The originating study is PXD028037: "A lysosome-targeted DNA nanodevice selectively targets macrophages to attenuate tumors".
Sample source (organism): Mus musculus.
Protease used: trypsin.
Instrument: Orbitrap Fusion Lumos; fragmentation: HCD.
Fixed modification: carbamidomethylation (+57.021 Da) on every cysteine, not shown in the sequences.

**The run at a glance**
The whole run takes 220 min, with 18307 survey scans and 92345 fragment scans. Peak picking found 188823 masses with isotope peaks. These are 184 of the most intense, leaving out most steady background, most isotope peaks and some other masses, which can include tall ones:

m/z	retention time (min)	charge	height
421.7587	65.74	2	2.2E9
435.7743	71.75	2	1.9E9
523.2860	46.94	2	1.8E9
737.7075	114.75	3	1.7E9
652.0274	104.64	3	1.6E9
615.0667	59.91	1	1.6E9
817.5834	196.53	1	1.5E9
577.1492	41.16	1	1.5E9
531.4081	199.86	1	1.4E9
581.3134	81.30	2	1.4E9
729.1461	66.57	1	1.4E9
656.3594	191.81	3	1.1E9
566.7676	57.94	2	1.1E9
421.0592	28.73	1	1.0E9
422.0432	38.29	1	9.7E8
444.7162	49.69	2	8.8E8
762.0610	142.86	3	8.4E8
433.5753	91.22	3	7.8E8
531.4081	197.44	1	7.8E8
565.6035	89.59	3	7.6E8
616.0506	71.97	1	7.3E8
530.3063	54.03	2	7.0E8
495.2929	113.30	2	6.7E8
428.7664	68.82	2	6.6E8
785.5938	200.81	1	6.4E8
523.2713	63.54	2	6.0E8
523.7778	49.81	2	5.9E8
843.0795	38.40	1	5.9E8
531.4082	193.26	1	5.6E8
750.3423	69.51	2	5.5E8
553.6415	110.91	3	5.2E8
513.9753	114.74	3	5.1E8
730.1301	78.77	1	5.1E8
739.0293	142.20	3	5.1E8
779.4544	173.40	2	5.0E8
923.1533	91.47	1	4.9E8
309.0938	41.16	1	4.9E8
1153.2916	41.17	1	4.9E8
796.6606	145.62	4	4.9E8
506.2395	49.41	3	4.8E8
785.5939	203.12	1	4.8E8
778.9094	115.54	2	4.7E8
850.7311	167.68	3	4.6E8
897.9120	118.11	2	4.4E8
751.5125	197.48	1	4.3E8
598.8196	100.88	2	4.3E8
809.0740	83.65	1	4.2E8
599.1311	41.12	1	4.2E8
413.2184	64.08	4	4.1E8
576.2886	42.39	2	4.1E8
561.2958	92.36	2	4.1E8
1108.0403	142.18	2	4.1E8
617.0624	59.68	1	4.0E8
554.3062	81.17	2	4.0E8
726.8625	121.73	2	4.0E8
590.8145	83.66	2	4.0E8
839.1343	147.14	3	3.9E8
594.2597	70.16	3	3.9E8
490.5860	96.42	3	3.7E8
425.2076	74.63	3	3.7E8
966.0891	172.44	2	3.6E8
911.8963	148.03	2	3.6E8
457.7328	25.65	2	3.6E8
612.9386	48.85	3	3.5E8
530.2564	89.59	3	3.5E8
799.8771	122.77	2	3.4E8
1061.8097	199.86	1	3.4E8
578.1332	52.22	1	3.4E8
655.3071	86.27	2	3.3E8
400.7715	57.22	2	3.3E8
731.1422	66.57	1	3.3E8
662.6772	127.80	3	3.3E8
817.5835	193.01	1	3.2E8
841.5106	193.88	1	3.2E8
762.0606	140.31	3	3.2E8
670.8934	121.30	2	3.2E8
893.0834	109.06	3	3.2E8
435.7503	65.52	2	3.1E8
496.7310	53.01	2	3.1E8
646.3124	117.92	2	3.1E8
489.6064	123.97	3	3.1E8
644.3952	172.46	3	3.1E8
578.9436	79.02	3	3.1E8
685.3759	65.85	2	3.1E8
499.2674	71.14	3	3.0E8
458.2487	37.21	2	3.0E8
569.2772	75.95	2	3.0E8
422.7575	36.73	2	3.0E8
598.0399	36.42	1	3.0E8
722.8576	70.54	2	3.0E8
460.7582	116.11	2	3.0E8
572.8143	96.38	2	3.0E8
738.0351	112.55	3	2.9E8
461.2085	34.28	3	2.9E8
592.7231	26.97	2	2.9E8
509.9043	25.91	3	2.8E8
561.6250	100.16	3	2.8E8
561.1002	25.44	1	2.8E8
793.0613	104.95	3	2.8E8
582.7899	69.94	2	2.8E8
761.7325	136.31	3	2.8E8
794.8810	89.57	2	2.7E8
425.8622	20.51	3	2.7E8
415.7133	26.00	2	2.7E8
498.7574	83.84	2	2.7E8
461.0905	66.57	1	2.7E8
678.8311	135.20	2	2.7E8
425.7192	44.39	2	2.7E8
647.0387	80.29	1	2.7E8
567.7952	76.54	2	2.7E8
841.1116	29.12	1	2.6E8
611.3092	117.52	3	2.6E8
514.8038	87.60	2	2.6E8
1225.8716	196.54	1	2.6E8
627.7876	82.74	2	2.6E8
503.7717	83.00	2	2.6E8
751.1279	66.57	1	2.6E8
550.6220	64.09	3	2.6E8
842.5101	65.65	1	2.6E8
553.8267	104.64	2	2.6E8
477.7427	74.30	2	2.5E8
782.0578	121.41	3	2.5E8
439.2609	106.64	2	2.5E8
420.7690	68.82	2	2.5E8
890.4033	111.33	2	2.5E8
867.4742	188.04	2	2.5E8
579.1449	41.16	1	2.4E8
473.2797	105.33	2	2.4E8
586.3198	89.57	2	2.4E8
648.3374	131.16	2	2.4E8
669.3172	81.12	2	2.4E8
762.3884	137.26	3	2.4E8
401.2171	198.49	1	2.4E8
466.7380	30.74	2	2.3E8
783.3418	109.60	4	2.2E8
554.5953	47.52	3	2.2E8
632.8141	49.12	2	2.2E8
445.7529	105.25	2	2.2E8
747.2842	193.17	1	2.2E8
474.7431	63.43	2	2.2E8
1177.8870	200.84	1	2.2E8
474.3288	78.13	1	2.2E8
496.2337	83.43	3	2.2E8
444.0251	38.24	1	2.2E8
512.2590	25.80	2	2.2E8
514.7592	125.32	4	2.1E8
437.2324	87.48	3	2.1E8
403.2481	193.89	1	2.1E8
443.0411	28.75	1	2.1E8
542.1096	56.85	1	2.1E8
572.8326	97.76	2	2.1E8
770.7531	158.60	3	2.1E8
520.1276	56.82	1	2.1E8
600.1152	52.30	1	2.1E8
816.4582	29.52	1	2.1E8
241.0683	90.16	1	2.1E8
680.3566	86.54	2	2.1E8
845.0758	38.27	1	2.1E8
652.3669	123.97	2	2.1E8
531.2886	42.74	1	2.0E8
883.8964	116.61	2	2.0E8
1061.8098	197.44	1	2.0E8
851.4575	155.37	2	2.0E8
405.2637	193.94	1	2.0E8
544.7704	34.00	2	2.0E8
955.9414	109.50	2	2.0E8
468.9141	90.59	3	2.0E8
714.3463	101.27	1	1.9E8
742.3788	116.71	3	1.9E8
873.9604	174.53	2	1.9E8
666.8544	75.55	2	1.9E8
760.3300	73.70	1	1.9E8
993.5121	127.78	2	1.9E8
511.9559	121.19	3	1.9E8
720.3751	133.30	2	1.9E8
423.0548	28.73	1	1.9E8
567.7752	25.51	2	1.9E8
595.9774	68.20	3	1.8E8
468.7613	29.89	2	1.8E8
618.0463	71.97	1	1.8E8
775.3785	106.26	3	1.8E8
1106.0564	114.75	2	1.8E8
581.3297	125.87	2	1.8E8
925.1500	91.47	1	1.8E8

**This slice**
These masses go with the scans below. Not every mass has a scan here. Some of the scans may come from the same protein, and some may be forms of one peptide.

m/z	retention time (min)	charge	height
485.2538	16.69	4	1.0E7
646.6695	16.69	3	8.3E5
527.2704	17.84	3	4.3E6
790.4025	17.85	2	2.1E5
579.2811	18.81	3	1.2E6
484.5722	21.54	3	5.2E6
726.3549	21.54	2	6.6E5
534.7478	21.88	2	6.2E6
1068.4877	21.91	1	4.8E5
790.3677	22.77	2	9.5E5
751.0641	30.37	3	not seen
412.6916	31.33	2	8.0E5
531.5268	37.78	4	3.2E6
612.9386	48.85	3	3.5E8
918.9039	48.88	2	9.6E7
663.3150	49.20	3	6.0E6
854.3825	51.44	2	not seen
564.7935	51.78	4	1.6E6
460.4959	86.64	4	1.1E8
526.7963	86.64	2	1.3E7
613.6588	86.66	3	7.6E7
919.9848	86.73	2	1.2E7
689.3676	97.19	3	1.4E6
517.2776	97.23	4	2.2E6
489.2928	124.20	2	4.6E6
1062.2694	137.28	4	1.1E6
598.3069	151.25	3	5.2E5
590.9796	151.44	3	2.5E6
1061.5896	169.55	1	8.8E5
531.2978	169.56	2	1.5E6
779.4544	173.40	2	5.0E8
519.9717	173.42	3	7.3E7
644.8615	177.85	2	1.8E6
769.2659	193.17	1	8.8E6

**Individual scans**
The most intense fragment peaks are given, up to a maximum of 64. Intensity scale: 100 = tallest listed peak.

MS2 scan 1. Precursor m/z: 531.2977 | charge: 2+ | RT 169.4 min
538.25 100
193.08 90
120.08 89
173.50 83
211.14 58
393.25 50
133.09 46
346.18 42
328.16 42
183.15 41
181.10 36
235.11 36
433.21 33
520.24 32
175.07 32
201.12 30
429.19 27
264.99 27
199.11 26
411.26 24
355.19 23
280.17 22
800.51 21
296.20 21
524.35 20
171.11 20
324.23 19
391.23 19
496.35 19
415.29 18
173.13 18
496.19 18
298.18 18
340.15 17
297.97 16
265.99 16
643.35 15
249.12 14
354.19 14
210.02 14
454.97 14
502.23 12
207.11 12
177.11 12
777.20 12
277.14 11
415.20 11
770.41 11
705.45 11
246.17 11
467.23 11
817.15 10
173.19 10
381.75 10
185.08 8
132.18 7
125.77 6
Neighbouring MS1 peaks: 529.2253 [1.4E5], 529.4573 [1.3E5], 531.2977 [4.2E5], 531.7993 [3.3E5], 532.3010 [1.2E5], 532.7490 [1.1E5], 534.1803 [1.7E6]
Best candidate: ISLPLPTFSS (confidence 0.95)
Fragment annotation: 538.25 [y5+] | 193.08 [y2+] | 120.08 [Imm-F] | 393.25 [b4-H2O+] | 346.18 [PTF internal] | 328.16 [PTF-H2O internal] | 433.21 [PTFS internal] | 520.24 [y5-H2O+] | 175.07 [y2-H2O+] | 201.12 [b2+] | 411.26 [b4+] | 280.17 [SLP-H2O internal] | 296.20 [b3-H2O+] | 524.35 [b5+] | 324.23 [LPL internal] | 496.35 [a5+] | 173.13 [a2+] | 298.18 [SLP internal] | 340.15 [y3+] | 643.35 [PLPTFS internal]

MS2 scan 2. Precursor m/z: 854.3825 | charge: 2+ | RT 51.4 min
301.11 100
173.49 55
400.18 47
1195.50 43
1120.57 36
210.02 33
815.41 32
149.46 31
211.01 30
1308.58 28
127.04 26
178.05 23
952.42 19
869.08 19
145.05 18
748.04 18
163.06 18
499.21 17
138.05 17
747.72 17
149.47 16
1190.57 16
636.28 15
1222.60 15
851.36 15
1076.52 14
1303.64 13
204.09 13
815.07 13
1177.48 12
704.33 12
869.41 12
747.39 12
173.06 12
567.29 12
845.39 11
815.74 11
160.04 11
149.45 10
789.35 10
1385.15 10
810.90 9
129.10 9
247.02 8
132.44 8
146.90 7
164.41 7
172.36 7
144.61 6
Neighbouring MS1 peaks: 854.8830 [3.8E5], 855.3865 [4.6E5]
Best candidate: DGQVINETSQHHDDL (confidence 0.99)
Fragment annotation: 301.11 [b3+] | 400.18 [b4+] | 1195.50 [y10+] | 1308.58 [y11+] | 952.42 [y8+] | 499.21 [y4+] | 636.28 [y5+] | 851.36 [y7+] | 1177.48 [y10-H2O+] | 704.33 [y12++] | 173.06 [b2+]

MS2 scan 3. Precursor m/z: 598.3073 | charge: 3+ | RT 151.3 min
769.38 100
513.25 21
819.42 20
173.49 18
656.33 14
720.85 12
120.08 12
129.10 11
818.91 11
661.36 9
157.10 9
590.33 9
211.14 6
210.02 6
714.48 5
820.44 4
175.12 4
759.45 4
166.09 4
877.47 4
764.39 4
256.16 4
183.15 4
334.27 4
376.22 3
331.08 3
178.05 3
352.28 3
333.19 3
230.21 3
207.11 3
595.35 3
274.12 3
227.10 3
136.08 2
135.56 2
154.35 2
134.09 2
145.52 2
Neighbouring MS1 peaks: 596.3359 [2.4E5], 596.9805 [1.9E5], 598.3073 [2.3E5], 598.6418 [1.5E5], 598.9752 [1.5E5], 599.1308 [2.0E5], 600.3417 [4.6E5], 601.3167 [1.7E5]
Best candidate: GVVPEDAVETLAGSLGTR plus a sodium ion in place of a proton (+21.982 Da), site not determined (confidence 0.40)
Fragment annotation: 769.38 [y15++] | 513.25 [y15+++] | 656.33 [y13++] | 720.85 [y14++] | 129.10 [a2+] | 818.91 [y16++] | 661.36 [y7+] | 157.10 [b2+] | 590.33 [y6+] | 175.12 [y1+] | 256.16 [b3+] | 333.19 [y3+] | 227.10 [PE internal]

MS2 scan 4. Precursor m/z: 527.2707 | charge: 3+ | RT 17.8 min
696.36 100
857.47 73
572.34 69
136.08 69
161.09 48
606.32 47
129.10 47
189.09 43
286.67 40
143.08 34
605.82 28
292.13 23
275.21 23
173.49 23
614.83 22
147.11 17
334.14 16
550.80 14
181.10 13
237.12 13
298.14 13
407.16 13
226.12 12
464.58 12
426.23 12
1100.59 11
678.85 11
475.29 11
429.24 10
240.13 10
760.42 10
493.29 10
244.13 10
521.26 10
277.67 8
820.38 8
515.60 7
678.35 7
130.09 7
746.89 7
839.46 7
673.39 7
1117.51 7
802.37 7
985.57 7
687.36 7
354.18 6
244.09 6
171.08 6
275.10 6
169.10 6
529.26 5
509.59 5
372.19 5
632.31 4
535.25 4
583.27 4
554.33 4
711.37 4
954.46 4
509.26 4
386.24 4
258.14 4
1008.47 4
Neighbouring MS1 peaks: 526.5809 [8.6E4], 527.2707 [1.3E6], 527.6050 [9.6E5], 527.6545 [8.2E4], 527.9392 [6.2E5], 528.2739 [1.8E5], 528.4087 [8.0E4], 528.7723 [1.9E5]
Best candidate: STYQDKPSTPAEKK (confidence 0.99)
Fragment annotation: 696.36 [y12++] | 857.47 [y8+] | 572.34 [y5+] | 136.08 [Imm-Y] | 161.09 [a2+] | 606.32 [y11-NH3++] | 129.10 [y1-H2O+] | 189.09 [b2+] | 286.67 [y5++] | 605.82 [y11-H2O++] | 292.13 [YQ internal] | 275.21 [y2+] | 614.83 [y11++] | 147.11 [y1+] | 334.14 [b3-H2O+] | 550.80 [y10++] | 298.14 [PAE internal] | 407.16 [YQD internal] | 464.58 [y12+++] | 426.23 [PAEK internal] | 1100.59 [y10+] | 475.29 [y4+] | 429.24 [y8++] | 240.13 [EK-H2O internal] | 760.42 [y7+] | 493.29 [y9++] | 244.13 [DK internal] | 521.26 [p-H2O+++] | 277.67 [y5-H2O++] | 820.38 [b7+] | 130.09 [y1-NH3+] | 746.89 [y13++] | 839.46 [y8-H2O+] | 673.39 [y6+] | 802.37 [b7-H2O+] | 985.57 [y9+] | 687.36 [y12-H2O++] | 244.09 [QD internal] | 171.08 [b2-H2O+] | 169.10 [PA internal] | 583.27 [PSTPAE internal] | 554.33 [y5-H2O+] | 386.24 [y3-H2O+] | 258.14 [EK internal] | 1008.47 [b9+]

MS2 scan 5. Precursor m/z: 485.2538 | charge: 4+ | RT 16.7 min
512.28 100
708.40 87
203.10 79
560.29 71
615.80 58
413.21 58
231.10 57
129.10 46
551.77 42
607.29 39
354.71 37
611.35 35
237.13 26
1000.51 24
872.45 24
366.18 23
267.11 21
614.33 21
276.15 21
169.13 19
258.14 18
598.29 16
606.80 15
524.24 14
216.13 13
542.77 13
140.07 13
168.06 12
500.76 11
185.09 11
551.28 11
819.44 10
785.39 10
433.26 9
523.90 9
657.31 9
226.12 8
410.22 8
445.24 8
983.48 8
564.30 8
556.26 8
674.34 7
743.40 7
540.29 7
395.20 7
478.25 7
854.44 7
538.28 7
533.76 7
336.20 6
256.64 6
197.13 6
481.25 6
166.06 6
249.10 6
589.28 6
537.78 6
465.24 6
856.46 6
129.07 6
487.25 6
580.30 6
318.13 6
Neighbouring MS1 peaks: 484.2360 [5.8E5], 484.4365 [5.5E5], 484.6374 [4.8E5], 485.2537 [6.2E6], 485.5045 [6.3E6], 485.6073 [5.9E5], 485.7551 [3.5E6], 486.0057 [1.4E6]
Best candidate: TESKKPQSSEQPVVHEK (confidence 0.99)
Fragment annotation: 512.28 [y4+] | 708.40 [y6+] | 203.10 [a2+] | 615.80 [b11++] | 413.21 [y3+] | 231.10 [b2+] | 129.10 [y1-H2O+] | 551.77 [b10++] | 607.29 [b11-NH3++] | 354.71 [y6++] | 611.35 [y5+] | 237.13 [VH internal] | 366.18 [VHE internal] | 267.11 [HE internal] | 276.15 [y2+] | 169.13 [PV-CO internal] | 258.14 [y2-H2O+] | 606.80 [b11-H2O++] | 216.13 [SK internal] | 542.77 [b10-H2O++] | 819.44 [y7-NH3+] | 433.26 [PVVH internal] | 226.12 [PQ internal] | 410.22 [y7-NH3++] | 395.20 [y3-H2O+] | 478.25 [b9-H2O++] | 336.20 [VVH internal] | 256.64 [y4++] | 197.13 [PV internal] | 249.10 [HE-H2O internal] | 465.24 [VVHE internal] | 487.25 [b9++] | 318.13 [b3+]

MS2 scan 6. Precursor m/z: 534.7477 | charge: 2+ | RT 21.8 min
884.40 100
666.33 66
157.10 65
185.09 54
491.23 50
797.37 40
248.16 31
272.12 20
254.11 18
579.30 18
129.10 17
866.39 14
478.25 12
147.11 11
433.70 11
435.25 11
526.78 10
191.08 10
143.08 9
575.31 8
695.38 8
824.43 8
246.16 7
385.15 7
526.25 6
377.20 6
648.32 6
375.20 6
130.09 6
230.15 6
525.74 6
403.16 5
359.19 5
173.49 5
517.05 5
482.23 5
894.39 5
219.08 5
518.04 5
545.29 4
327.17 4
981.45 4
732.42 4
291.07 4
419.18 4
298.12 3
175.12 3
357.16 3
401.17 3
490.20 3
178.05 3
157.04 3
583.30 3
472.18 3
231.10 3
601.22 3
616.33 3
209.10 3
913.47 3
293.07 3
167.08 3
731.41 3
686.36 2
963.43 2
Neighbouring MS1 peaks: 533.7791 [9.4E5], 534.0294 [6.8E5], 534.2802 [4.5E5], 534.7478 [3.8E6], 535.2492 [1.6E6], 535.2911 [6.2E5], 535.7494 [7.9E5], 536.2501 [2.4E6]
Best candidate: SPSMSTTETK (confidence 0.99)
Fragment annotation: 884.40 [y8+] | 666.33 [y6+] | 157.10 [a2+] | 185.09 [b2+] | 491.23 [y9++] | 797.37 [y7+] | 248.16 [y2+] | 272.12 [b3+] | 254.11 [b3-H2O+] | 579.30 [y5+] | 129.10 [y1-H2O+] | 866.39 [y8-H2O+] | 478.25 [y4+] | 147.11 [y1+] | 433.70 [y8-H2O++] | 191.08 [SM-CO internal] | 385.15 [b4-H2O+] | 526.25 [p-H2O++ isotope] | 377.20 [y3+] | 648.32 [y6-H2O+] | 130.09 [y1-NH3+] | 230.15 [y2-H2O+] | 525.74 [p-H2O++] | 403.16 [b4+] | 359.19 [y3-H2O+] | 482.23 [y9-H2O++] | 219.08 [SM internal] | 981.45 [y9+] | 419.18 [STTE internal] | 490.20 [b5+] | 472.18 [b5-H2O+] | 231.10 [TE internal] | 167.08 [b2-H2O+]

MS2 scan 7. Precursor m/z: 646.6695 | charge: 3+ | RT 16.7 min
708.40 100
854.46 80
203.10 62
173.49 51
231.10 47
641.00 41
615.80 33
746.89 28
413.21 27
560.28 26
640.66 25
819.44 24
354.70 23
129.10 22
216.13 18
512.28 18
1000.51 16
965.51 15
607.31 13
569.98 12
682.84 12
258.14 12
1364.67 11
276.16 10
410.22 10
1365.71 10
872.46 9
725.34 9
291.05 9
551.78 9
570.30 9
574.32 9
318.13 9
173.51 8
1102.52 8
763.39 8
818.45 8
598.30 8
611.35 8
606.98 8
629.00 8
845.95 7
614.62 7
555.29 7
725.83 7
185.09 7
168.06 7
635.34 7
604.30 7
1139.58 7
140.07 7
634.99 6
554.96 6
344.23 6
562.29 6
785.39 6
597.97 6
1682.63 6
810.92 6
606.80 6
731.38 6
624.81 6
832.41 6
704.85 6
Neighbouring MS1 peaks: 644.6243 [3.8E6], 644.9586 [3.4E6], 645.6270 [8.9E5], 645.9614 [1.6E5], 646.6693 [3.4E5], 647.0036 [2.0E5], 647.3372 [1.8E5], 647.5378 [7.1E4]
The same neutral mass as scan 5, in a different charge state and at about the same time. Shared peaks include scan 5's b10++, b11++, y2+, y3+, y4+, y5+, y6+ and y6++.
Best candidate: TESKKPQSSEQPVVHEK (confidence 0.99)
Fragment annotation: 708.40 [y6+] | 854.46 [y15++] | 203.10 [a2+] | 231.10 [b2+] | 641.00 [p-NH3+++] | 615.80 [b11++] | 746.89 [y13++] | 413.21 [y3+] | 640.66 [p-H2O+++] | 819.44 [y7-NH3+] | 354.70 [y6++] | 129.10 [y1-H2O+] | 216.13 [SK internal] | 512.28 [y4+] | 965.51 [y8+] | 682.84 [y12++] | 258.14 [y2-H2O+] | 1364.67 [y12+] | 276.16 [y2+] | 410.22 [y7-NH3++] | 551.78 [b10++] | 574.32 [b5+] | 318.13 [b3+] | 763.39 [b14++] | 818.45 [y7-H2O+] | 611.35 [y5+] | 845.95 [y15-NH3++] | 1139.58 [y10+] | 344.23 [SKK internal] | 810.92 [y14++] | 606.80 [b11-H2O++] | 704.85 [b13-H2O++]

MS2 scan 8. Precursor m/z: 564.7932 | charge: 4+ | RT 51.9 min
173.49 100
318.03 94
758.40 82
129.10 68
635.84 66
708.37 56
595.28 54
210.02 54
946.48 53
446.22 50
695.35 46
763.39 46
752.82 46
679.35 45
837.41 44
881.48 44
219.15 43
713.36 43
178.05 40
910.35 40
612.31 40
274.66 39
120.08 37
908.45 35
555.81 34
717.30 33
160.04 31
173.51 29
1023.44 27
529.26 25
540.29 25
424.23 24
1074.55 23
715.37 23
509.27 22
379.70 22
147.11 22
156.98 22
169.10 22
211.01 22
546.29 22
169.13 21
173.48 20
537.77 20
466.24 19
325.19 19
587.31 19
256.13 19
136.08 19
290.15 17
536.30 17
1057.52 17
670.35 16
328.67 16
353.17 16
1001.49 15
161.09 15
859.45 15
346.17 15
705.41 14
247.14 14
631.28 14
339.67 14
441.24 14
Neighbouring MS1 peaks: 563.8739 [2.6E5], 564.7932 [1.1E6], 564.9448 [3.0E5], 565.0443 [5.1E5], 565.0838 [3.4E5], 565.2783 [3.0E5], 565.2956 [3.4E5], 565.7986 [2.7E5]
Best candidate: EQKPFTPASPVQSTPSKPSDK (confidence 0.99)
Fragment annotation: 758.40 [y7+] | 129.10 [y1-H2O+] | 635.84 [y12++] | 946.48 [y9+] | 446.22 [y4+] | 763.39 [y15++] | 679.35 [y13++] | 713.36 [b6-H2O+] | 612.31 [b5-H2O+] | 120.08 [Imm-F] | 529.26 [y10-NH3++] | 424.23 [y12+++] | 1074.55 [y10+] | 509.27 [y15+++] | 379.70 [y7++] | 147.11 [y1+] | 537.77 [y10++] | 325.19 [PVQ internal] | 587.31 [y11++] | 256.13 [PAS internal] | 1057.52 [y10-NH3+] | 670.35 [y13-H2O++] | 859.45 [y8+] | 346.17 [PFT internal]
Probable co-eluting peptide: QAKEEAQAEIEQYR (3+), giving 466.24 [y3+] | 595.28 [y4+] | 708.37 [y5+] | 837.41 [y6+] | 908.45 [y7+]

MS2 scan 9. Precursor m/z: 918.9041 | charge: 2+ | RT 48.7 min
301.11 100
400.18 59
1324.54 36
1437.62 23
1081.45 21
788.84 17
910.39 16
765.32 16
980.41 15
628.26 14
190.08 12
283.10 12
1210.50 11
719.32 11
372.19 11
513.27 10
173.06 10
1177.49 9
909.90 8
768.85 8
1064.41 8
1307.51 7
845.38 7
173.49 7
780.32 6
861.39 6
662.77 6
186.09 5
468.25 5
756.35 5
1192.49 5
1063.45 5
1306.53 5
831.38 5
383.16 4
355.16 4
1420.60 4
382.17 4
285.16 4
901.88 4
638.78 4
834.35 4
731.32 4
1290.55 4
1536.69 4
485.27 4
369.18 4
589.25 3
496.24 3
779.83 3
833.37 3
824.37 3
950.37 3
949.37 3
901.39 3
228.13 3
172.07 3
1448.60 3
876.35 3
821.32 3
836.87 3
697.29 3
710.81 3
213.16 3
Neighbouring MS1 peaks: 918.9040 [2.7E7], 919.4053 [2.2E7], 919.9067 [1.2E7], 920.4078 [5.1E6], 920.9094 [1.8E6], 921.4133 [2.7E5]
Relative to scan 2, the neutral mass is about 129.04 Da heavier. The peaks in common include that scan's b2+, b3+ and b4+. Moved by the same mass: that scan's y4+ to 628.26 (y5+ here), y5+ to 765.32 (y6+ here), y7+ to 980.41 (y8+ here), y8+ to 1081.45 (y9+ here), y10+ to 1324.54 (y11+ here).
Best candidate: DGQVINETSQHHDDLE (confidence 0.99)
Fragment annotation: 301.11 [b3+] | 400.18 [b4+] | 1324.54 [y11+] | 1437.62 [y12+] | 1081.45 [y9+] | 788.84 [b14++] | 910.39 [p-NH3++] | 765.32 [y6+] | 980.41 [y8+] | 628.26 [y5+] | 283.10 [b3-H2O+] | 1210.50 [y10+] | 719.32 [y12++] | 372.19 [a4+] | 513.27 [b5+] | 173.06 [b2+] | 909.90 [p-H2O++] | 768.85 [y13++] | 1307.51 [y11-NH3+] | 845.38 [b15++] | 780.32 [b14-NH3++] | 861.39 [y15++] | 662.77 [y11++] | 186.09 [GQ internal] | 756.35 [b7+] | 1192.49 [y10-H2O+] | 1063.45 [y9-H2O+] | 1306.53 [y11-H2O+] | 383.16 [b4-NH3+] | 1420.60 [y12-NH3+] | 382.17 [b4-H2O+] | 285.16 [GQV internal] | 731.32 [b13++] | 1536.69 [y13+] | 485.27 [a5+] | 496.24 [b5-NH3+] | 779.83 [b14-H2O++] | 824.37 [y14-NH3++] | 228.13 [QV internal] | 876.35 [y7-NH3+] | 836.87 [b15-NH3++] | 710.81 [y12-NH3++] | 213.16 [VI internal]

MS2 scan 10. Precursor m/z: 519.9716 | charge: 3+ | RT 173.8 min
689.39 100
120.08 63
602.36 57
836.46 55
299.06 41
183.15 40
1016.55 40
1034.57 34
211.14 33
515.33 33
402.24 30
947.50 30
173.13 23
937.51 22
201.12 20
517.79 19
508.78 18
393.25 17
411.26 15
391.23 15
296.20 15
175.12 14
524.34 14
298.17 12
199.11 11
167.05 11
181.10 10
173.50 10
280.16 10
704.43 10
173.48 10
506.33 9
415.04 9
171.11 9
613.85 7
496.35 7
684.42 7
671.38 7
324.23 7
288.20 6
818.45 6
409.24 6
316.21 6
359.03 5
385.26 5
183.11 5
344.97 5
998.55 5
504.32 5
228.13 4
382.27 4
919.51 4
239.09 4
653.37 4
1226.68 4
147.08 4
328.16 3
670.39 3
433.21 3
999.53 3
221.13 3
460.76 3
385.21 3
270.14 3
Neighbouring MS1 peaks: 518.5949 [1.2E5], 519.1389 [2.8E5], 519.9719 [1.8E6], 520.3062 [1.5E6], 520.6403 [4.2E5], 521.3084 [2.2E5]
Relative to scan 1, this peptide measures about 496.31 Da heavier. Recurring here: scan 1's b2+, b4+ and b5+. Shifted by that mass: that scan's y2+ to 689.39 (y6+ here), y3+ to 836.46 (y7+ here), y5+ to 1034.57 (y9+ here).
Best candidate: ISLPLPTFSSLNLR (confidence 0.98)
Fragment annotation: 689.39 [y6+] | 120.08 [Imm-F] | 602.36 [y5+] | 836.46 [y7+] | 183.15 [LP-CO internal] | 1016.55 [y9-H2O+] | 1034.57 [y9+] | 211.14 [LP internal] | 515.33 [y4+] | 402.24 [y3+] | 173.13 [a2+] | 937.51 [y8+] | 201.12 [b2+] | 517.79 [y9++] | 508.78 [y9-H2O++] | 393.25 [b4-H2O+] | 411.26 [b4+] | 296.20 [b3-H2O+] | 175.12 [y1+] | 524.34 [b5+] | 298.17 [SLP internal] | 199.11 [PT internal] | 181.10 [PT-H2O internal] | 280.16 [SLP-H2O internal] | 704.43 [b7-H2O+] | 506.33 [b5-H2O+] | 171.11 [PT-CO internal] | 613.85 [y11-H2O++] | 496.35 [a5+] | 671.38 [y6-H2O+] | 324.23 [LPL internal] | 288.20 [y2+] | 818.45 [y7-H2O+] | 409.24 [PLPT internal] | 183.11 [b2-H2O+] | 228.13 [LN internal] | 919.51 [y8-H2O+] | 1226.68 [y11-H2O+] | 670.39 [y12-H2O++] | 433.21 [PTFS internal]

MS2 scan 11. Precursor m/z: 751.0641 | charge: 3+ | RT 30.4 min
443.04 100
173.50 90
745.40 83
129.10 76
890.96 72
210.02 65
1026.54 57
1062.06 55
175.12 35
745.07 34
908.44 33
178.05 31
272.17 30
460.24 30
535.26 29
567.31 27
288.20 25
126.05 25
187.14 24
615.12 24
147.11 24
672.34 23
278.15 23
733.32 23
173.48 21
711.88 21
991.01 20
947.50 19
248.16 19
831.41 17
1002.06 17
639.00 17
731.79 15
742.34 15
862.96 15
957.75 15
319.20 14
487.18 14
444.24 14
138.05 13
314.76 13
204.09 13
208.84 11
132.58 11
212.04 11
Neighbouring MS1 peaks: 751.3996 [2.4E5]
Best candidate: KAASLGSSQPSRPHVGEAATATK (confidence 0.90)
Fragment annotation: 745.40 [p-NH3+++] | 129.10 [y1-H2O+] | 890.96 [y18++] | 1026.54 [y21++] | 1062.06 [y22++] | 745.07 [p-H2O+++] | 147.11 [y1+] | 991.01 [y20++] | 947.50 [y19++] | 248.16 [y2+] | 319.20 [y3+]

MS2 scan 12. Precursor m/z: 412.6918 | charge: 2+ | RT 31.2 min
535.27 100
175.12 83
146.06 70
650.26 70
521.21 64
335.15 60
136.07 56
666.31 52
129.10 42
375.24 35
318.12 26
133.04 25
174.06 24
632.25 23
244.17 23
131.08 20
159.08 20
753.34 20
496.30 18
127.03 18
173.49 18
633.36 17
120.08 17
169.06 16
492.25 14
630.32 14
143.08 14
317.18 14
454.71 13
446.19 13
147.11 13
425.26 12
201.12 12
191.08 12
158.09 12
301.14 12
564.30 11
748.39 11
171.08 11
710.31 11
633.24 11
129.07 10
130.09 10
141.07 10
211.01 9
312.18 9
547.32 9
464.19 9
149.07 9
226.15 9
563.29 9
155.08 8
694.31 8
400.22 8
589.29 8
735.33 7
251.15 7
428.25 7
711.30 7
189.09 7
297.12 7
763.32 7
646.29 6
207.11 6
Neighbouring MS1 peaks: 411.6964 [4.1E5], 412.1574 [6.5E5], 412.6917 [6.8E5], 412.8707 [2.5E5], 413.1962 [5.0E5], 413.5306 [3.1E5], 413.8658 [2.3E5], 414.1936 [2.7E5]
Best candidate: ASMCSIR (confidence 0.98)
Fragment annotation: 535.27 [y4+] | 175.12 [y1+] | 650.26 [b6+] | 666.31 [y5+] | 375.24 [y3+] | 133.04 [Imm-C(cam)] | 632.25 [b6-H2O+] | 131.08 [a2+] | 159.08 [b2+] | 753.34 [y6+] | 158.09 [y1-NH3+] | 141.07 [b2-H2O+] | 735.33 [y6-H2O+]

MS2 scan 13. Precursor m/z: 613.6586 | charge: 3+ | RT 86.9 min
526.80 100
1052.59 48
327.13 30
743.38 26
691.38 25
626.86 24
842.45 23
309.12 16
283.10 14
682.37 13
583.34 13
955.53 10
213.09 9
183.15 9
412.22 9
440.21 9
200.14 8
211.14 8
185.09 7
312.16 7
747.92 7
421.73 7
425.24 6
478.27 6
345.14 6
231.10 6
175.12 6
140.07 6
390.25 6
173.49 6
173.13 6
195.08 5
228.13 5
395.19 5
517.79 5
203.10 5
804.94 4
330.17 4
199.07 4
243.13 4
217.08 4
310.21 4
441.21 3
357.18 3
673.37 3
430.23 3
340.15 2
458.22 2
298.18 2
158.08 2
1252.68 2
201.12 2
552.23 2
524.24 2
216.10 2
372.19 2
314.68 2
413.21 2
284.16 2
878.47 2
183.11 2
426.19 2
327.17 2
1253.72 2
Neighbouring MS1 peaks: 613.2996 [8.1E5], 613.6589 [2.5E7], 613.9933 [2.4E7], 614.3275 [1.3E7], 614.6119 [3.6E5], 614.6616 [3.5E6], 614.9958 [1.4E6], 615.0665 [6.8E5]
Best candidate: ETNLESLPLVDTHSKR (confidence 0.99)
Fragment annotation: 526.80 [y9++] | 1052.59 [y9+] | 327.13 [b3-H2O+] | 743.38 [y6+] | 691.38 [y12++] | 626.86 [y11++] | 842.45 [y7+] | 682.37 [y12-H2O++] | 583.34 [y10++] | 955.53 [y8+] | 213.09 [b2-H2O+] | 183.15 [LP-CO internal] | 440.21 [b4-H2O+] | 200.14 [NL-CO internal] | 211.14 [LP internal] | 312.16 [LES-H2O internal] | 747.92 [y13++] | 421.73 [y7++] | 425.24 [PLVD internal] | 478.27 [y8++] | 345.14 [b3+] | 231.10 [b2+] | 175.12 [y1+] | 390.25 [y3+] | 173.13 [SL-CO internal] | 228.13 [NL internal] | 517.79 [y9-H2O++] | 203.10 [a2+] | 804.94 [y14++] | 330.17 [LES internal] | 199.07 [ES-H2O internal] | 243.13 [LE internal] | 217.08 [ES internal] | 310.21 [PLV internal] | 357.18 [NLE internal] | 430.23 [a4+] | 458.22 [b4+] | 298.18 [SLP internal] | 201.12 [SL internal] | 216.10 [TN internal] | 372.19 [y6++] | 314.68 [y5++] | 413.21 [y7-NH3++] | 183.11 [SL-H2O internal]

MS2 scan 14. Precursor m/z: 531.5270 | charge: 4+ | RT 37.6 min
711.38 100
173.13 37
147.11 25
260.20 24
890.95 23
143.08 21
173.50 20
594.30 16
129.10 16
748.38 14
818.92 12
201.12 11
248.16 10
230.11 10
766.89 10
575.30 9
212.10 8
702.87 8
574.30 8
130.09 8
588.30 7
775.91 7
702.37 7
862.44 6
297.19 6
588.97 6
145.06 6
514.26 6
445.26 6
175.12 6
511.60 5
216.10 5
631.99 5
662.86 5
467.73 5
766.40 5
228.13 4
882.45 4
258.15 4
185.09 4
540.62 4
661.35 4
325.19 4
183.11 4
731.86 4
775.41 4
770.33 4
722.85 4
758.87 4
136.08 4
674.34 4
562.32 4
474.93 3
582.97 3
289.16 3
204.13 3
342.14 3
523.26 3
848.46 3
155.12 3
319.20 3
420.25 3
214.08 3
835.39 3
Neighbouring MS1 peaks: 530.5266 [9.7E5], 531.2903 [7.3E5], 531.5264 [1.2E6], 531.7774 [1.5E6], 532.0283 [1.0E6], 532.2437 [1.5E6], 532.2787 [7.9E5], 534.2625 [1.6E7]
Against scan 11, this peptide measures about 128.09 Da lighter. The peaks in common include scan 11's y1+, y2+, y3+ and y18++.
Best candidate: AASLGSSQPSRPHVGEAATATK (confidence 0.99)
Fragment annotation: 711.38 [y14++] | 173.13 [SL-CO internal] | 147.11 [y1+] | 890.95 [y18++] | 143.08 [b2+] | 594.30 [y18+++] | 129.10 [y1-H2O+] | 748.38 [y8+] | 818.92 [y16++] | 201.12 [SL internal] | 248.16 [y2+] | 230.11 [b3+] | 766.89 [y15-NH3++] | 575.30 [y17+++] | 212.10 [b3-H2O+] | 702.87 [y14-NH3++] | 130.09 [y1-NH3+] | 775.91 [y15++ isotope] | 702.37 [y14-H2O++] | 862.44 [y17++] | 145.06 [GS internal] | 216.10 [SQ internal] | 631.99 [y19+++] | 662.86 [y13++] | 766.40 [y15-H2O++] | 882.45 [y18-NH3++] | 258.15 [SLG internal] | 185.09 [PS internal] | 325.19 [b4-H2O+] | 183.11 [SL-H2O internal] | 775.41 [y15++] | 674.34 [y7-NH3+] | 562.32 [y6+] | 319.20 [y3+] | 420.25 [y4+]

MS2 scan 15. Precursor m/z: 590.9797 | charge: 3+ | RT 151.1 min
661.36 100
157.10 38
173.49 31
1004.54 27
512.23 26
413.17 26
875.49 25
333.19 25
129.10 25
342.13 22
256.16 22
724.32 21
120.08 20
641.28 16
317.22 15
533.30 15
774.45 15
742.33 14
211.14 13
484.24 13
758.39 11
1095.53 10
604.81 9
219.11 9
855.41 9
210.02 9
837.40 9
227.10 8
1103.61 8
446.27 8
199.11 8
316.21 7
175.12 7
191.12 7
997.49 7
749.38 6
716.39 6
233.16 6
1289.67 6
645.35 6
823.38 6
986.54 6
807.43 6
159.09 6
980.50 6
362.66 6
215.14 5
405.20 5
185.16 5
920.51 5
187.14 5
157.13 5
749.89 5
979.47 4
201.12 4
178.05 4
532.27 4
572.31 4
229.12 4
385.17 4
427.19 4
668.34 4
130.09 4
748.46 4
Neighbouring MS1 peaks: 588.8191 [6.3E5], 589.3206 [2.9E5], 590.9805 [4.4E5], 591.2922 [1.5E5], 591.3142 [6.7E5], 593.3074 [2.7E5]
Best candidate: GVVPEDAVETLAGSLGTR (confidence 0.99)
Fragment annotation: 661.36 [y7+] | 157.10 [b2+] | 1004.54 [y10+] | 512.23 [PEDAV internal] | 413.17 [PEDA internal] | 875.49 [y9+] | 333.19 [y3+] | 129.10 [a2+] | 342.13 [PED internal] | 256.16 [b3+] | 641.28 [PEDAVE internal] | 533.30 [y5+] | 774.45 [y8+] | 758.39 [y15++] | 227.10 [PE internal] | 1103.61 [y11+] | 446.27 [y4+] | 199.11 [PE-CO internal] | 175.12 [y1+] | 997.49 [b10+] | 749.38 [b8-H2O+] | 1289.67 [y13+] | 645.35 [y13++] | 986.54 [y10-H2O+] | 215.14 [TL internal] | 979.47 [b10-H2O+] | 201.12 [SL internal] | 572.31 [y6-H2O+] | 229.12 [VE internal] | 668.34 [b7+]

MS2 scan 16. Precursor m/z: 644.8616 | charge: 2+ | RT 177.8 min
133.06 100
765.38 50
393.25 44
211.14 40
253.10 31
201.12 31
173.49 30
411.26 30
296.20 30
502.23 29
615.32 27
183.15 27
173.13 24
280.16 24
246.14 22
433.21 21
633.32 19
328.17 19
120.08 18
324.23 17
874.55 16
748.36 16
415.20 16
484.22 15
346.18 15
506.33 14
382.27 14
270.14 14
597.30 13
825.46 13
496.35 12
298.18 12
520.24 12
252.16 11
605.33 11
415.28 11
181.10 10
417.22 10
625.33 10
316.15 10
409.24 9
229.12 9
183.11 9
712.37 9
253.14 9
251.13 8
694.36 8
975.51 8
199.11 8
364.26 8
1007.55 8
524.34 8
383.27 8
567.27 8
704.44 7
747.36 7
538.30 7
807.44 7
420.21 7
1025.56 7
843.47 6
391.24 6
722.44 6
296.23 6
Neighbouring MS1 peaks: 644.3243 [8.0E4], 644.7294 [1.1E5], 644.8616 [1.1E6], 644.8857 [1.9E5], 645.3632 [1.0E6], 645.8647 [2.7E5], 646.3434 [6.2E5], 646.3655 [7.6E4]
Relative to scan 1, the neutral mass is about 227.13 Da heavier. Shared peaks include scan 1's b2+, b4+ and b5+. Moved by the same mass: that scan's y2+ to 420.21 (y4+ here), y3+ to 567.27 (y5+ here), y5+ to 765.38 (y7+ here).
Best candidate: ISLPLPTFSSLN (confidence 0.99)
Fragment annotation: 133.06 [y1+] | 765.38 [y7+] | 393.25 [b4-H2O+] | 211.14 [LP internal] | 201.12 [b2+] | 411.26 [b4+] | 296.20 [b3-H2O+] | 183.15 [LP-CO internal] | 173.13 [a2+] | 280.16 [SLP-H2O internal] | 246.14 [y2+] | 433.21 [PTFS internal] | 633.32 [PTFSSL internal] | 328.17 [PTF-H2O internal] | 120.08 [Imm-F] | 324.23 [LPL internal] | 748.36 [y7-NH3+] | 346.18 [PTF internal] | 506.33 [b5-H2O+] | 298.18 [SLP internal] | 520.24 [PTFSS internal] | 181.10 [PT-H2O internal] | 316.15 [y3-NH3+] | 409.24 [PLPT internal] | 229.12 [y2-NH3+] | 183.11 [b2-H2O+] | 975.51 [y9+] | 199.11 [PT internal] | 524.34 [b5+] | 383.27 [a4+] | 567.27 [y5+] | 704.44 [b7-H2O+] | 747.36 [y7-H2O+] | 420.21 [y4+] | 1025.56 [b10-H2O+] | 722.44 [b7+]

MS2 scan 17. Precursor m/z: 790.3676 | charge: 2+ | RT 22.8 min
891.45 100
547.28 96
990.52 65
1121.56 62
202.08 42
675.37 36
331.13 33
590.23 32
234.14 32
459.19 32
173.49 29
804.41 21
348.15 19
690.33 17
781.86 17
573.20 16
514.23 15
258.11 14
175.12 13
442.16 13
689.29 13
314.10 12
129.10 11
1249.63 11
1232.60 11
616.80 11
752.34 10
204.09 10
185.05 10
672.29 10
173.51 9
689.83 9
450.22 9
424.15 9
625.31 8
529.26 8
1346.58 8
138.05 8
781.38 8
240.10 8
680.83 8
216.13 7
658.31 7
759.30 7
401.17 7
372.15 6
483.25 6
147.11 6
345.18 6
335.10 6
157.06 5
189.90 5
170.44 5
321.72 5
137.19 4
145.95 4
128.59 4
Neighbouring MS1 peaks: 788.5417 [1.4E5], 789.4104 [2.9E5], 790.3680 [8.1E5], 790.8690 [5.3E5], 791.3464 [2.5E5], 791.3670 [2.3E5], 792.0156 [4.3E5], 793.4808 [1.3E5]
Best candidate: SNEQMVSEKPSESK (confidence 0.99)
Fragment annotation: 891.45 [y8+] | 547.28 [y5+] | 990.52 [y9+] | 1121.56 [y10+] | 202.08 [b2+] | 675.37 [y6+] | 331.13 [b3+] | 590.23 [b5+] | 234.14 [y2+] | 459.19 [b4+] | 804.41 [y7+] | 781.86 [p-NH3++] | 573.20 [b5-NH3+] | 258.11 [EQ internal] | 442.16 [b4-NH3+] | 689.29 [b6+] | 314.10 [b3-NH3+] | 129.10 [y1-H2O+] | 1249.63 [y11+] | 1232.60 [y11-NH3+] | 616.80 [y11-NH3++] | 185.05 [b2-NH3+] | 689.83 [y12++] | 450.22 [y4+] | 625.31 [y11++] | 529.26 [y5-H2O+] | 1346.58 [b12+] | 240.10 [EQ-H2O internal] | 680.83 [y12-H2O++] | 216.13 [y2-H2O+] | 759.30 [b7-NH3+] | 401.17 [PSES internal] | 372.15 [NEQ internal] | 147.11 [y1+] | 345.18 [y3-H2O+]

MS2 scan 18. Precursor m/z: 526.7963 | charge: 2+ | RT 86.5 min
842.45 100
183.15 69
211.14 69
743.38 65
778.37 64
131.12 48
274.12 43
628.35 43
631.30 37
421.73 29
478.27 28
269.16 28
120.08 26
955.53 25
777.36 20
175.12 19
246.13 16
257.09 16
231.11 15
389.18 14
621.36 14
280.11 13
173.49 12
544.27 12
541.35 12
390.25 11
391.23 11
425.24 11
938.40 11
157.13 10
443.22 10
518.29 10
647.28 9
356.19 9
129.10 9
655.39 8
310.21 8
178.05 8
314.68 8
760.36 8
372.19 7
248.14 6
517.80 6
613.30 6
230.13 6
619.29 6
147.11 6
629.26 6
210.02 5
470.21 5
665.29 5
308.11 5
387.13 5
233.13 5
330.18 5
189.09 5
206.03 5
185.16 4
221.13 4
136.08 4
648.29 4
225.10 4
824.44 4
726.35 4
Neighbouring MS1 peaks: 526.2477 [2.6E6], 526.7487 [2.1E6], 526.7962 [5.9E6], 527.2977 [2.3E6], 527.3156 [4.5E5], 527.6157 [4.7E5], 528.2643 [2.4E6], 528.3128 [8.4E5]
Relative to scan 13, this peptide measures about 786.38 Da lighter. The two peak together, so the shorter may have broken off the longer in the ion source. Shared peaks include scan 13's y3+, y5++, y6+, y6++, y7+, y7++, y8+ and y8++.
Best candidate: PLVDTHSKR (confidence 0.99)
Fragment annotation: 842.45 [y7+] | 183.15 [a2+] | 211.14 [b2+] | 743.38 [y6+] | 628.35 [y5+] | 421.73 [y7++] | 478.27 [y8++] | 955.53 [y8+] | 175.12 [y1+] | 390.25 [y3+] | 425.24 [b4+] | 310.21 [b3+] | 314.68 [y5++] | 372.19 [y6++] | 225.10 [HS internal] | 824.44 [y7-H2O+] | 726.35 [y6-NH3+]

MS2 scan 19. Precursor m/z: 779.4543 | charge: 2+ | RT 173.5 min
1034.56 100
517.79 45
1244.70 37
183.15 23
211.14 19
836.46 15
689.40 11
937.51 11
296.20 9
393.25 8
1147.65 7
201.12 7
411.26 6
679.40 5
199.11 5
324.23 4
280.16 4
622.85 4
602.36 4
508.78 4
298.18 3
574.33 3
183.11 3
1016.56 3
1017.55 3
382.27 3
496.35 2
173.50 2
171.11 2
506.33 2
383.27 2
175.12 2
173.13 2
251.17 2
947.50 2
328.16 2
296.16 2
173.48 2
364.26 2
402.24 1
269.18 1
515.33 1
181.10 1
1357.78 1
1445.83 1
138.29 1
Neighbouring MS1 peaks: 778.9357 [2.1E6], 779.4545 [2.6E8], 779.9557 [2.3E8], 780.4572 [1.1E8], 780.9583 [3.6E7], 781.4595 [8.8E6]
Same neutral mass as scan 10, in a different charge state and at about the same time. Shared peaks include scan 10's y3+, y4+, y5+, y6+, y7+, y8+, y9+ and y9++.
Best candidate: ISLPLPTFSSLNLR (confidence 0.99)
Fragment annotation: 1034.56 [y9+] | 517.79 [y9++] | 1244.70 [y11+] | 183.15 [LP-CO internal] | 211.14 [LP internal] | 836.46 [y7+] | 689.40 [y6+] | 937.51 [y8+] | 296.20 [b3-H2O+] | 393.25 [b4-H2O+] | 1147.65 [y10+] | 201.12 [b2+] | 411.26 [b4+] | 679.40 [y12++] | 199.11 [PT internal] | 324.23 [LPL internal] | 280.16 [SLP-H2O internal] | 622.85 [y11++] | 602.36 [y5+] | 508.78 [y9-H2O++] | 298.18 [SLP internal] | 574.33 [y10++] | 183.11 [b2-H2O+] | 1016.56 [y9-H2O+] | 1017.55 [y9-NH3+] | 171.11 [PT-CO internal] | 506.33 [b5-H2O+] | 383.27 [a4+] | 175.12 [y1+] | 173.13 [a2+] | 402.24 [y3+] | 515.33 [y4+] | 181.10 [PT-H2O internal] | 1357.78 [y12+]

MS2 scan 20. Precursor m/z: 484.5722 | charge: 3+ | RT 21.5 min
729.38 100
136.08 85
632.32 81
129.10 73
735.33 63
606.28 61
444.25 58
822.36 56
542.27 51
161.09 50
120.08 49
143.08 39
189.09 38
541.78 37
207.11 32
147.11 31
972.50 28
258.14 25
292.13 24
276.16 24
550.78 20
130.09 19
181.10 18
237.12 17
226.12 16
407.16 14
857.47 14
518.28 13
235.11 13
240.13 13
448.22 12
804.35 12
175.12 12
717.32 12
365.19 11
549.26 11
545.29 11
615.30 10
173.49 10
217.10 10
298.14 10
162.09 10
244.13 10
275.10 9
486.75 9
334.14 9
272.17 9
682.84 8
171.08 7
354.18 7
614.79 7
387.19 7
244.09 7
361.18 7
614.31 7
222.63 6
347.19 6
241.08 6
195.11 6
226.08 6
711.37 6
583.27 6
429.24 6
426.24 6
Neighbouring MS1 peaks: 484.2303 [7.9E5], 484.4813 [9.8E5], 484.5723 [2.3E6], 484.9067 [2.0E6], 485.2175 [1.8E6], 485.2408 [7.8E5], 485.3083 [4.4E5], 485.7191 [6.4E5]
Against scan 4, this peptide measures about 128.10 Da lighter. Recurring here: that scan's b2+ and y1+. Shifted by that mass, divided by the ion's charge: that scan's y4+ to 347.19 (y3+ here), y5+ to 444.25 (y4+ here), y5++ to 222.63 (y4++ here), y6+ to 545.29 (y5+ here), y7+ to 632.32 (y6+ here).
Best candidate: STYQDKPSTPAEK (confidence 0.99)
Fragment annotation: 729.38 [y7+] | 136.08 [Imm-Y] | 632.32 [y6+] | 129.10 [y1-H2O+] | 444.25 [y4+] | 542.27 [y10-NH3++] | 161.09 [a2+] | 189.09 [b2+] | 541.78 [y10-H2O++] | 147.11 [y1+] | 972.50 [y9+] | 258.14 [y2-H2O+] | 292.13 [YQ internal] | 276.16 [y2+] | 550.78 [y10++] | 130.09 [y1-NH3+] | 407.16 [YQD internal] | 857.47 [y8+] | 365.19 [y7++] | 545.29 [y5+] | 615.30 [y6-NH3+] | 298.14 [PAE internal] | 244.13 [DK internal] | 486.75 [y9++] | 334.14 [b3-H2O+] | 682.84 [y12++] | 171.08 [b2-H2O+] | 244.09 [QD internal] | 614.31 [y6-H2O+] | 222.63 [y4++] | 347.19 [y3+] | 711.37 [y7-H2O+] | 583.27 [PSTPAE internal] | 429.24 [y8++] | 426.24 [y4-H2O+]

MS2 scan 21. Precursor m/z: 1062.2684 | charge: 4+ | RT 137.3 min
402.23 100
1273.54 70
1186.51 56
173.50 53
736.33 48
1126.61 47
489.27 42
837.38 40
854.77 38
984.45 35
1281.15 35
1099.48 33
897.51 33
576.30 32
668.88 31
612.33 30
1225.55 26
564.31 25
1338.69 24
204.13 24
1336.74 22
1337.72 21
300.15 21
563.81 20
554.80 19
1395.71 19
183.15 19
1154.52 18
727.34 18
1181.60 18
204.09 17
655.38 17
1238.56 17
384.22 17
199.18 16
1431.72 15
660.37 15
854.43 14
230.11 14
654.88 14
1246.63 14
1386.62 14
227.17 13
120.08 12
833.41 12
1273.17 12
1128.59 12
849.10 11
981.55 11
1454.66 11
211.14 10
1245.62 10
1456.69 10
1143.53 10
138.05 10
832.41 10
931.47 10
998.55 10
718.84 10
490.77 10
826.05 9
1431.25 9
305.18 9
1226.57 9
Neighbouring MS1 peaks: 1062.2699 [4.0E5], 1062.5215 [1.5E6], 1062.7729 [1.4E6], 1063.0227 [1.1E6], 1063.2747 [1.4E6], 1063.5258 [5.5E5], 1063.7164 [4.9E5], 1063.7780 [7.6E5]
Best candidate: LLEKNEGITQPLPDSPKPMGTDQAIDALSSDFTCSSPTGK (confidence 0.99)
Fragment annotation: 402.23 [y4+] | 1273.54 [y12+] | 1186.51 [y11+] | 736.33 [y7+] | 1126.61 [b10+] | 489.27 [y5+] | 837.38 [y8+] | 854.77 [b24+++ isotope] | 984.45 [y9+] | 1281.15 [b24++] | 1099.48 [y10+] | 897.51 [b8+] | 576.30 [y6+] | 668.88 [b12++] | 612.33 [b11++] | 564.31 [b10++ isotope] | 204.13 [y2+] | 1336.74 [b12+] | 300.15 [EGI internal] | 563.81 [b10++] | 554.80 [b10-H2O++] | 183.15 [PL-CO internal] | 1181.60 [b22++] | 384.22 [y4-H2O+] | 199.18 [a2+] | 660.37 [b12-NH3++] | 854.43 [b24+++] | 230.11 [TQ internal] | 1386.62 [y13+] | 227.17 [b2+] | 120.08 [Imm-F] | 211.14 [PL internal] | 1245.62 [b23++] | 998.55 [b9+] | 490.77 [b9-H2O++] | 305.18 [y3+]

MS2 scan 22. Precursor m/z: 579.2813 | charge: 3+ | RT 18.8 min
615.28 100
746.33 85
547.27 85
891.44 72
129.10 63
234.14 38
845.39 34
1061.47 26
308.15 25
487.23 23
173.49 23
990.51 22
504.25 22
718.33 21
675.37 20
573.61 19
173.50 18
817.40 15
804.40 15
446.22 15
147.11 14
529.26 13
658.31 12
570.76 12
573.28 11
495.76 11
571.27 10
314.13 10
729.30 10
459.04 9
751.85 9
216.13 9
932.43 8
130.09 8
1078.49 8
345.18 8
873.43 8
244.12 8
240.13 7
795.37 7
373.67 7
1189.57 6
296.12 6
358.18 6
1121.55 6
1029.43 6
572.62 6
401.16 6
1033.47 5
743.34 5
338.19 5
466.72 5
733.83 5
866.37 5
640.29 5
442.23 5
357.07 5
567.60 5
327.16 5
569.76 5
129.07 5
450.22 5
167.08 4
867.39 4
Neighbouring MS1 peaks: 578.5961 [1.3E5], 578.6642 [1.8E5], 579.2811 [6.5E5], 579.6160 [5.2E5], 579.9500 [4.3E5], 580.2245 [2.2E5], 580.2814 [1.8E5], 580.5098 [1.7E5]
Compared with scan 17, this peptide measures about 156.10 Da heavier. Recurring here: scan 17's y1+, y2+, y4+, y5+, y6+, y8+, y9+ and y10+. Shifted by that mass: scan 17's b2+ to 358.18 (b3+ here), b3+ to 487.23 (b4+ here), b4+ to 615.28 (b5+ here), b5+ to 746.33 (b6+ here), b6+ to 845.39 (b7+ here).
Best candidate: RSNEQMVSEKPSESK (confidence 0.99)
Fragment annotation: 615.28 [b5+] | 746.33 [b6+] | 547.27 [y5+] | 891.44 [y8+] | 129.10 [y1-H2O+] | 234.14 [y2+] | 845.39 [b7+] | 1061.47 [b9+] | 308.15 [b5++] | 487.23 [b4+] | 990.51 [y9+] | 718.33 [a6+] | 675.37 [y6+] | 573.61 [p-NH3+++] | 817.40 [a7+] | 446.22 [y8++] | 147.11 [y1+] | 529.26 [y5-H2O+] | 573.28 [p-H2O+++] | 495.76 [y9++] | 314.13 [PSE internal] | 729.30 [b6-NH3+] | 751.85 [b13++] | 216.13 [y2-H2O+] | 932.43 [b8+] | 130.09 [y1-NH3+] | 345.18 [y3-H2O+] | 873.43 [y8-H2O+] | 244.12 [b4++] | 795.37 [b14++] | 373.67 [b6++] | 1189.57 [b10+] | 296.12 [PSE-H2O internal] | 358.18 [b3+] | 1121.55 [y10+] | 1033.47 [a9+] | 743.34 [b13-NH3++] | 338.19 [y6++] | 466.72 [b8++] | 442.23 [SEKP internal] | 450.22 [y4+]

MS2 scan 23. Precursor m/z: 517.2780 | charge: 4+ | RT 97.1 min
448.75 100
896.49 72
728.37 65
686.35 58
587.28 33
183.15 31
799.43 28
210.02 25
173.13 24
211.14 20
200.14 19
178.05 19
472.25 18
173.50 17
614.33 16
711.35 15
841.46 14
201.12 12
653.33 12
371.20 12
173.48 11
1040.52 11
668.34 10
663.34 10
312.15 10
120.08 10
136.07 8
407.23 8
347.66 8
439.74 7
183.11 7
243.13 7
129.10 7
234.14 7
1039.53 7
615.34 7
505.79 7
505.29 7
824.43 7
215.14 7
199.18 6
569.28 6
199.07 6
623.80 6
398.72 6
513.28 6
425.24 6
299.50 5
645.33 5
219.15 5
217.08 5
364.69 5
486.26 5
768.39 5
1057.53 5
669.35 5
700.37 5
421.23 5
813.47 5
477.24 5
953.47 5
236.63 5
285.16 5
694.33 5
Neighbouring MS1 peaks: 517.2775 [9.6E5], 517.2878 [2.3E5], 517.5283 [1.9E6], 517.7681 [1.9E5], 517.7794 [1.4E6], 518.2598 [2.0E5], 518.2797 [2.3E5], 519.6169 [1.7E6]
Best candidate: NLRETNLESLPLVDTHSK (confidence 0.99)
Fragment annotation: 448.75 [y8++] | 896.49 [y8+] | 728.37 [b6+] | 686.35 [y6+] | 587.28 [y5+] | 183.15 [LP-CO internal] | 799.43 [y7+] | 173.13 [SL-CO internal] | 211.14 [LP internal] | 200.14 [a2+] | 472.25 [y4+] | 614.33 [b5+] | 711.35 [b6-NH3+] | 841.46 [b7+] | 201.12 [SL internal] | 371.20 [y3+] | 668.34 [y6-H2O+] | 439.74 [y8-H2O++] | 183.11 [SL-H2O internal] | 243.13 [LE internal] | 129.10 [y1-H2O+] | 234.14 [y2+] | 505.79 [y9++ isotope] | 505.29 [y9++] | 824.43 [b7-NH3+] | 215.14 [LE-CO internal] | 199.07 [ES-H2O internal] | 513.28 [b4+] | 299.50 [y8+++] | 217.08 [ES internal] | 364.69 [b6++] | 1057.53 [b9+] | 700.37 [a6+] | 421.23 [b7++] | 477.24 [b8-NH3++] | 953.47 [b8-NH3+] | 236.63 [y4++]

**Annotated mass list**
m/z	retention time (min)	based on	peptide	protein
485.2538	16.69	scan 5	TESKKPQSSEQPVVHEK	Cast
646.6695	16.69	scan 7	TESKKPQSSEQPVVHEK	Cast
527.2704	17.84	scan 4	STYQDKPSTPAEKK	Cast
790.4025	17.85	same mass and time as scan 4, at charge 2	STYQDKPSTPAEKK	Cast
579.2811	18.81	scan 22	RSNEQMVSEKPSESK	Cast
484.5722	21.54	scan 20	STYQDKPSTPAEK	Cast
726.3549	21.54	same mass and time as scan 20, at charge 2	STYQDKPSTPAEK	Cast
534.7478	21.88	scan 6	SPSMSTTETK	Cast
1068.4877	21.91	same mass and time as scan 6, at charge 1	SPSMSTTETK	Cast
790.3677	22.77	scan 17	SNEQMVSEKPSESK	Cast
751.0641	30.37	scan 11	KAASLGSSQPSRPHVGEAATATK	Cast
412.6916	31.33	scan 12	ASMCSIR	Cast
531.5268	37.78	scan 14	AASLGSSQPSRPHVGEAATATK	Cast
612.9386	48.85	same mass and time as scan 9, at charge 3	DGQVINETSQHHDDLE	Vim
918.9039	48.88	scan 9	DGQVINETSQHHDDLE	Vim
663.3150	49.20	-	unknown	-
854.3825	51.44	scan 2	DGQVINETSQHHDDL	Vim
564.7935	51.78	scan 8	EQKPFTPASPVQSTPSKPSDK	Cast
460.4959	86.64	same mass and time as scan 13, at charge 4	ETNLESLPLVDTHSKR	Vim
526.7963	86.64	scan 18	PLVDTHSKR	Vim
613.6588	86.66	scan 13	ETNLESLPLVDTHSKR	Vim
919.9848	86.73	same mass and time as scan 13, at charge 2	ETNLESLPLVDTHSKR	Vim
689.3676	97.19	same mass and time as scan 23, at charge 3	NLRETNLESLPLVDTHSK	Vim
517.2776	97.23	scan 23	NLRETNLESLPLVDTHSK	Vim
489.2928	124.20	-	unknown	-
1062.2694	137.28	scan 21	LLEKNEGITQPLPDSPKPMGTDQAIDALSSDFTCSSPTGK	Cast
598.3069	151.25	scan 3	GVVPEDAVETLAGSLGTR with a sodium ion in place of a proton (+21.982 Da); the site is not settled (only a guess)	Cast, if the peptide is right
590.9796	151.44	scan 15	GVVPEDAVETLAGSLGTR	Cast
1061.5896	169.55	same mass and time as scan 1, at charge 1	ISLPLPTFSS	Vim
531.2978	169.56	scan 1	ISLPLPTFSS	Vim
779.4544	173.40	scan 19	ISLPLPTFSSLNLR	Vim
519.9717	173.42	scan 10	ISLPLPTFSSLNLR	Vim
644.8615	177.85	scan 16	ISLPLPTFSSLN	Vim
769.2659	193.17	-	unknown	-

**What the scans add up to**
- Scans 1, 2, 9, 10, 13, 16, 18, 19 and 23: 8 peptides of Vimentin (Vim, P20152). These scans cover residues 411-440 and 451-466 of its 466 residues.
- Scans 4, 5, 6, 7, 8, 11, 12, 14, 15, 17, 20, 21 and 22: 12 peptides of Calpastatin (Cast, P51125). These scans cover residues 48-70, 81-90, 113-129, 164-178, 211-231, 289-328, 459-472, 488-494 and 505-522 of its 788 residues. Scan 3 may belong here too.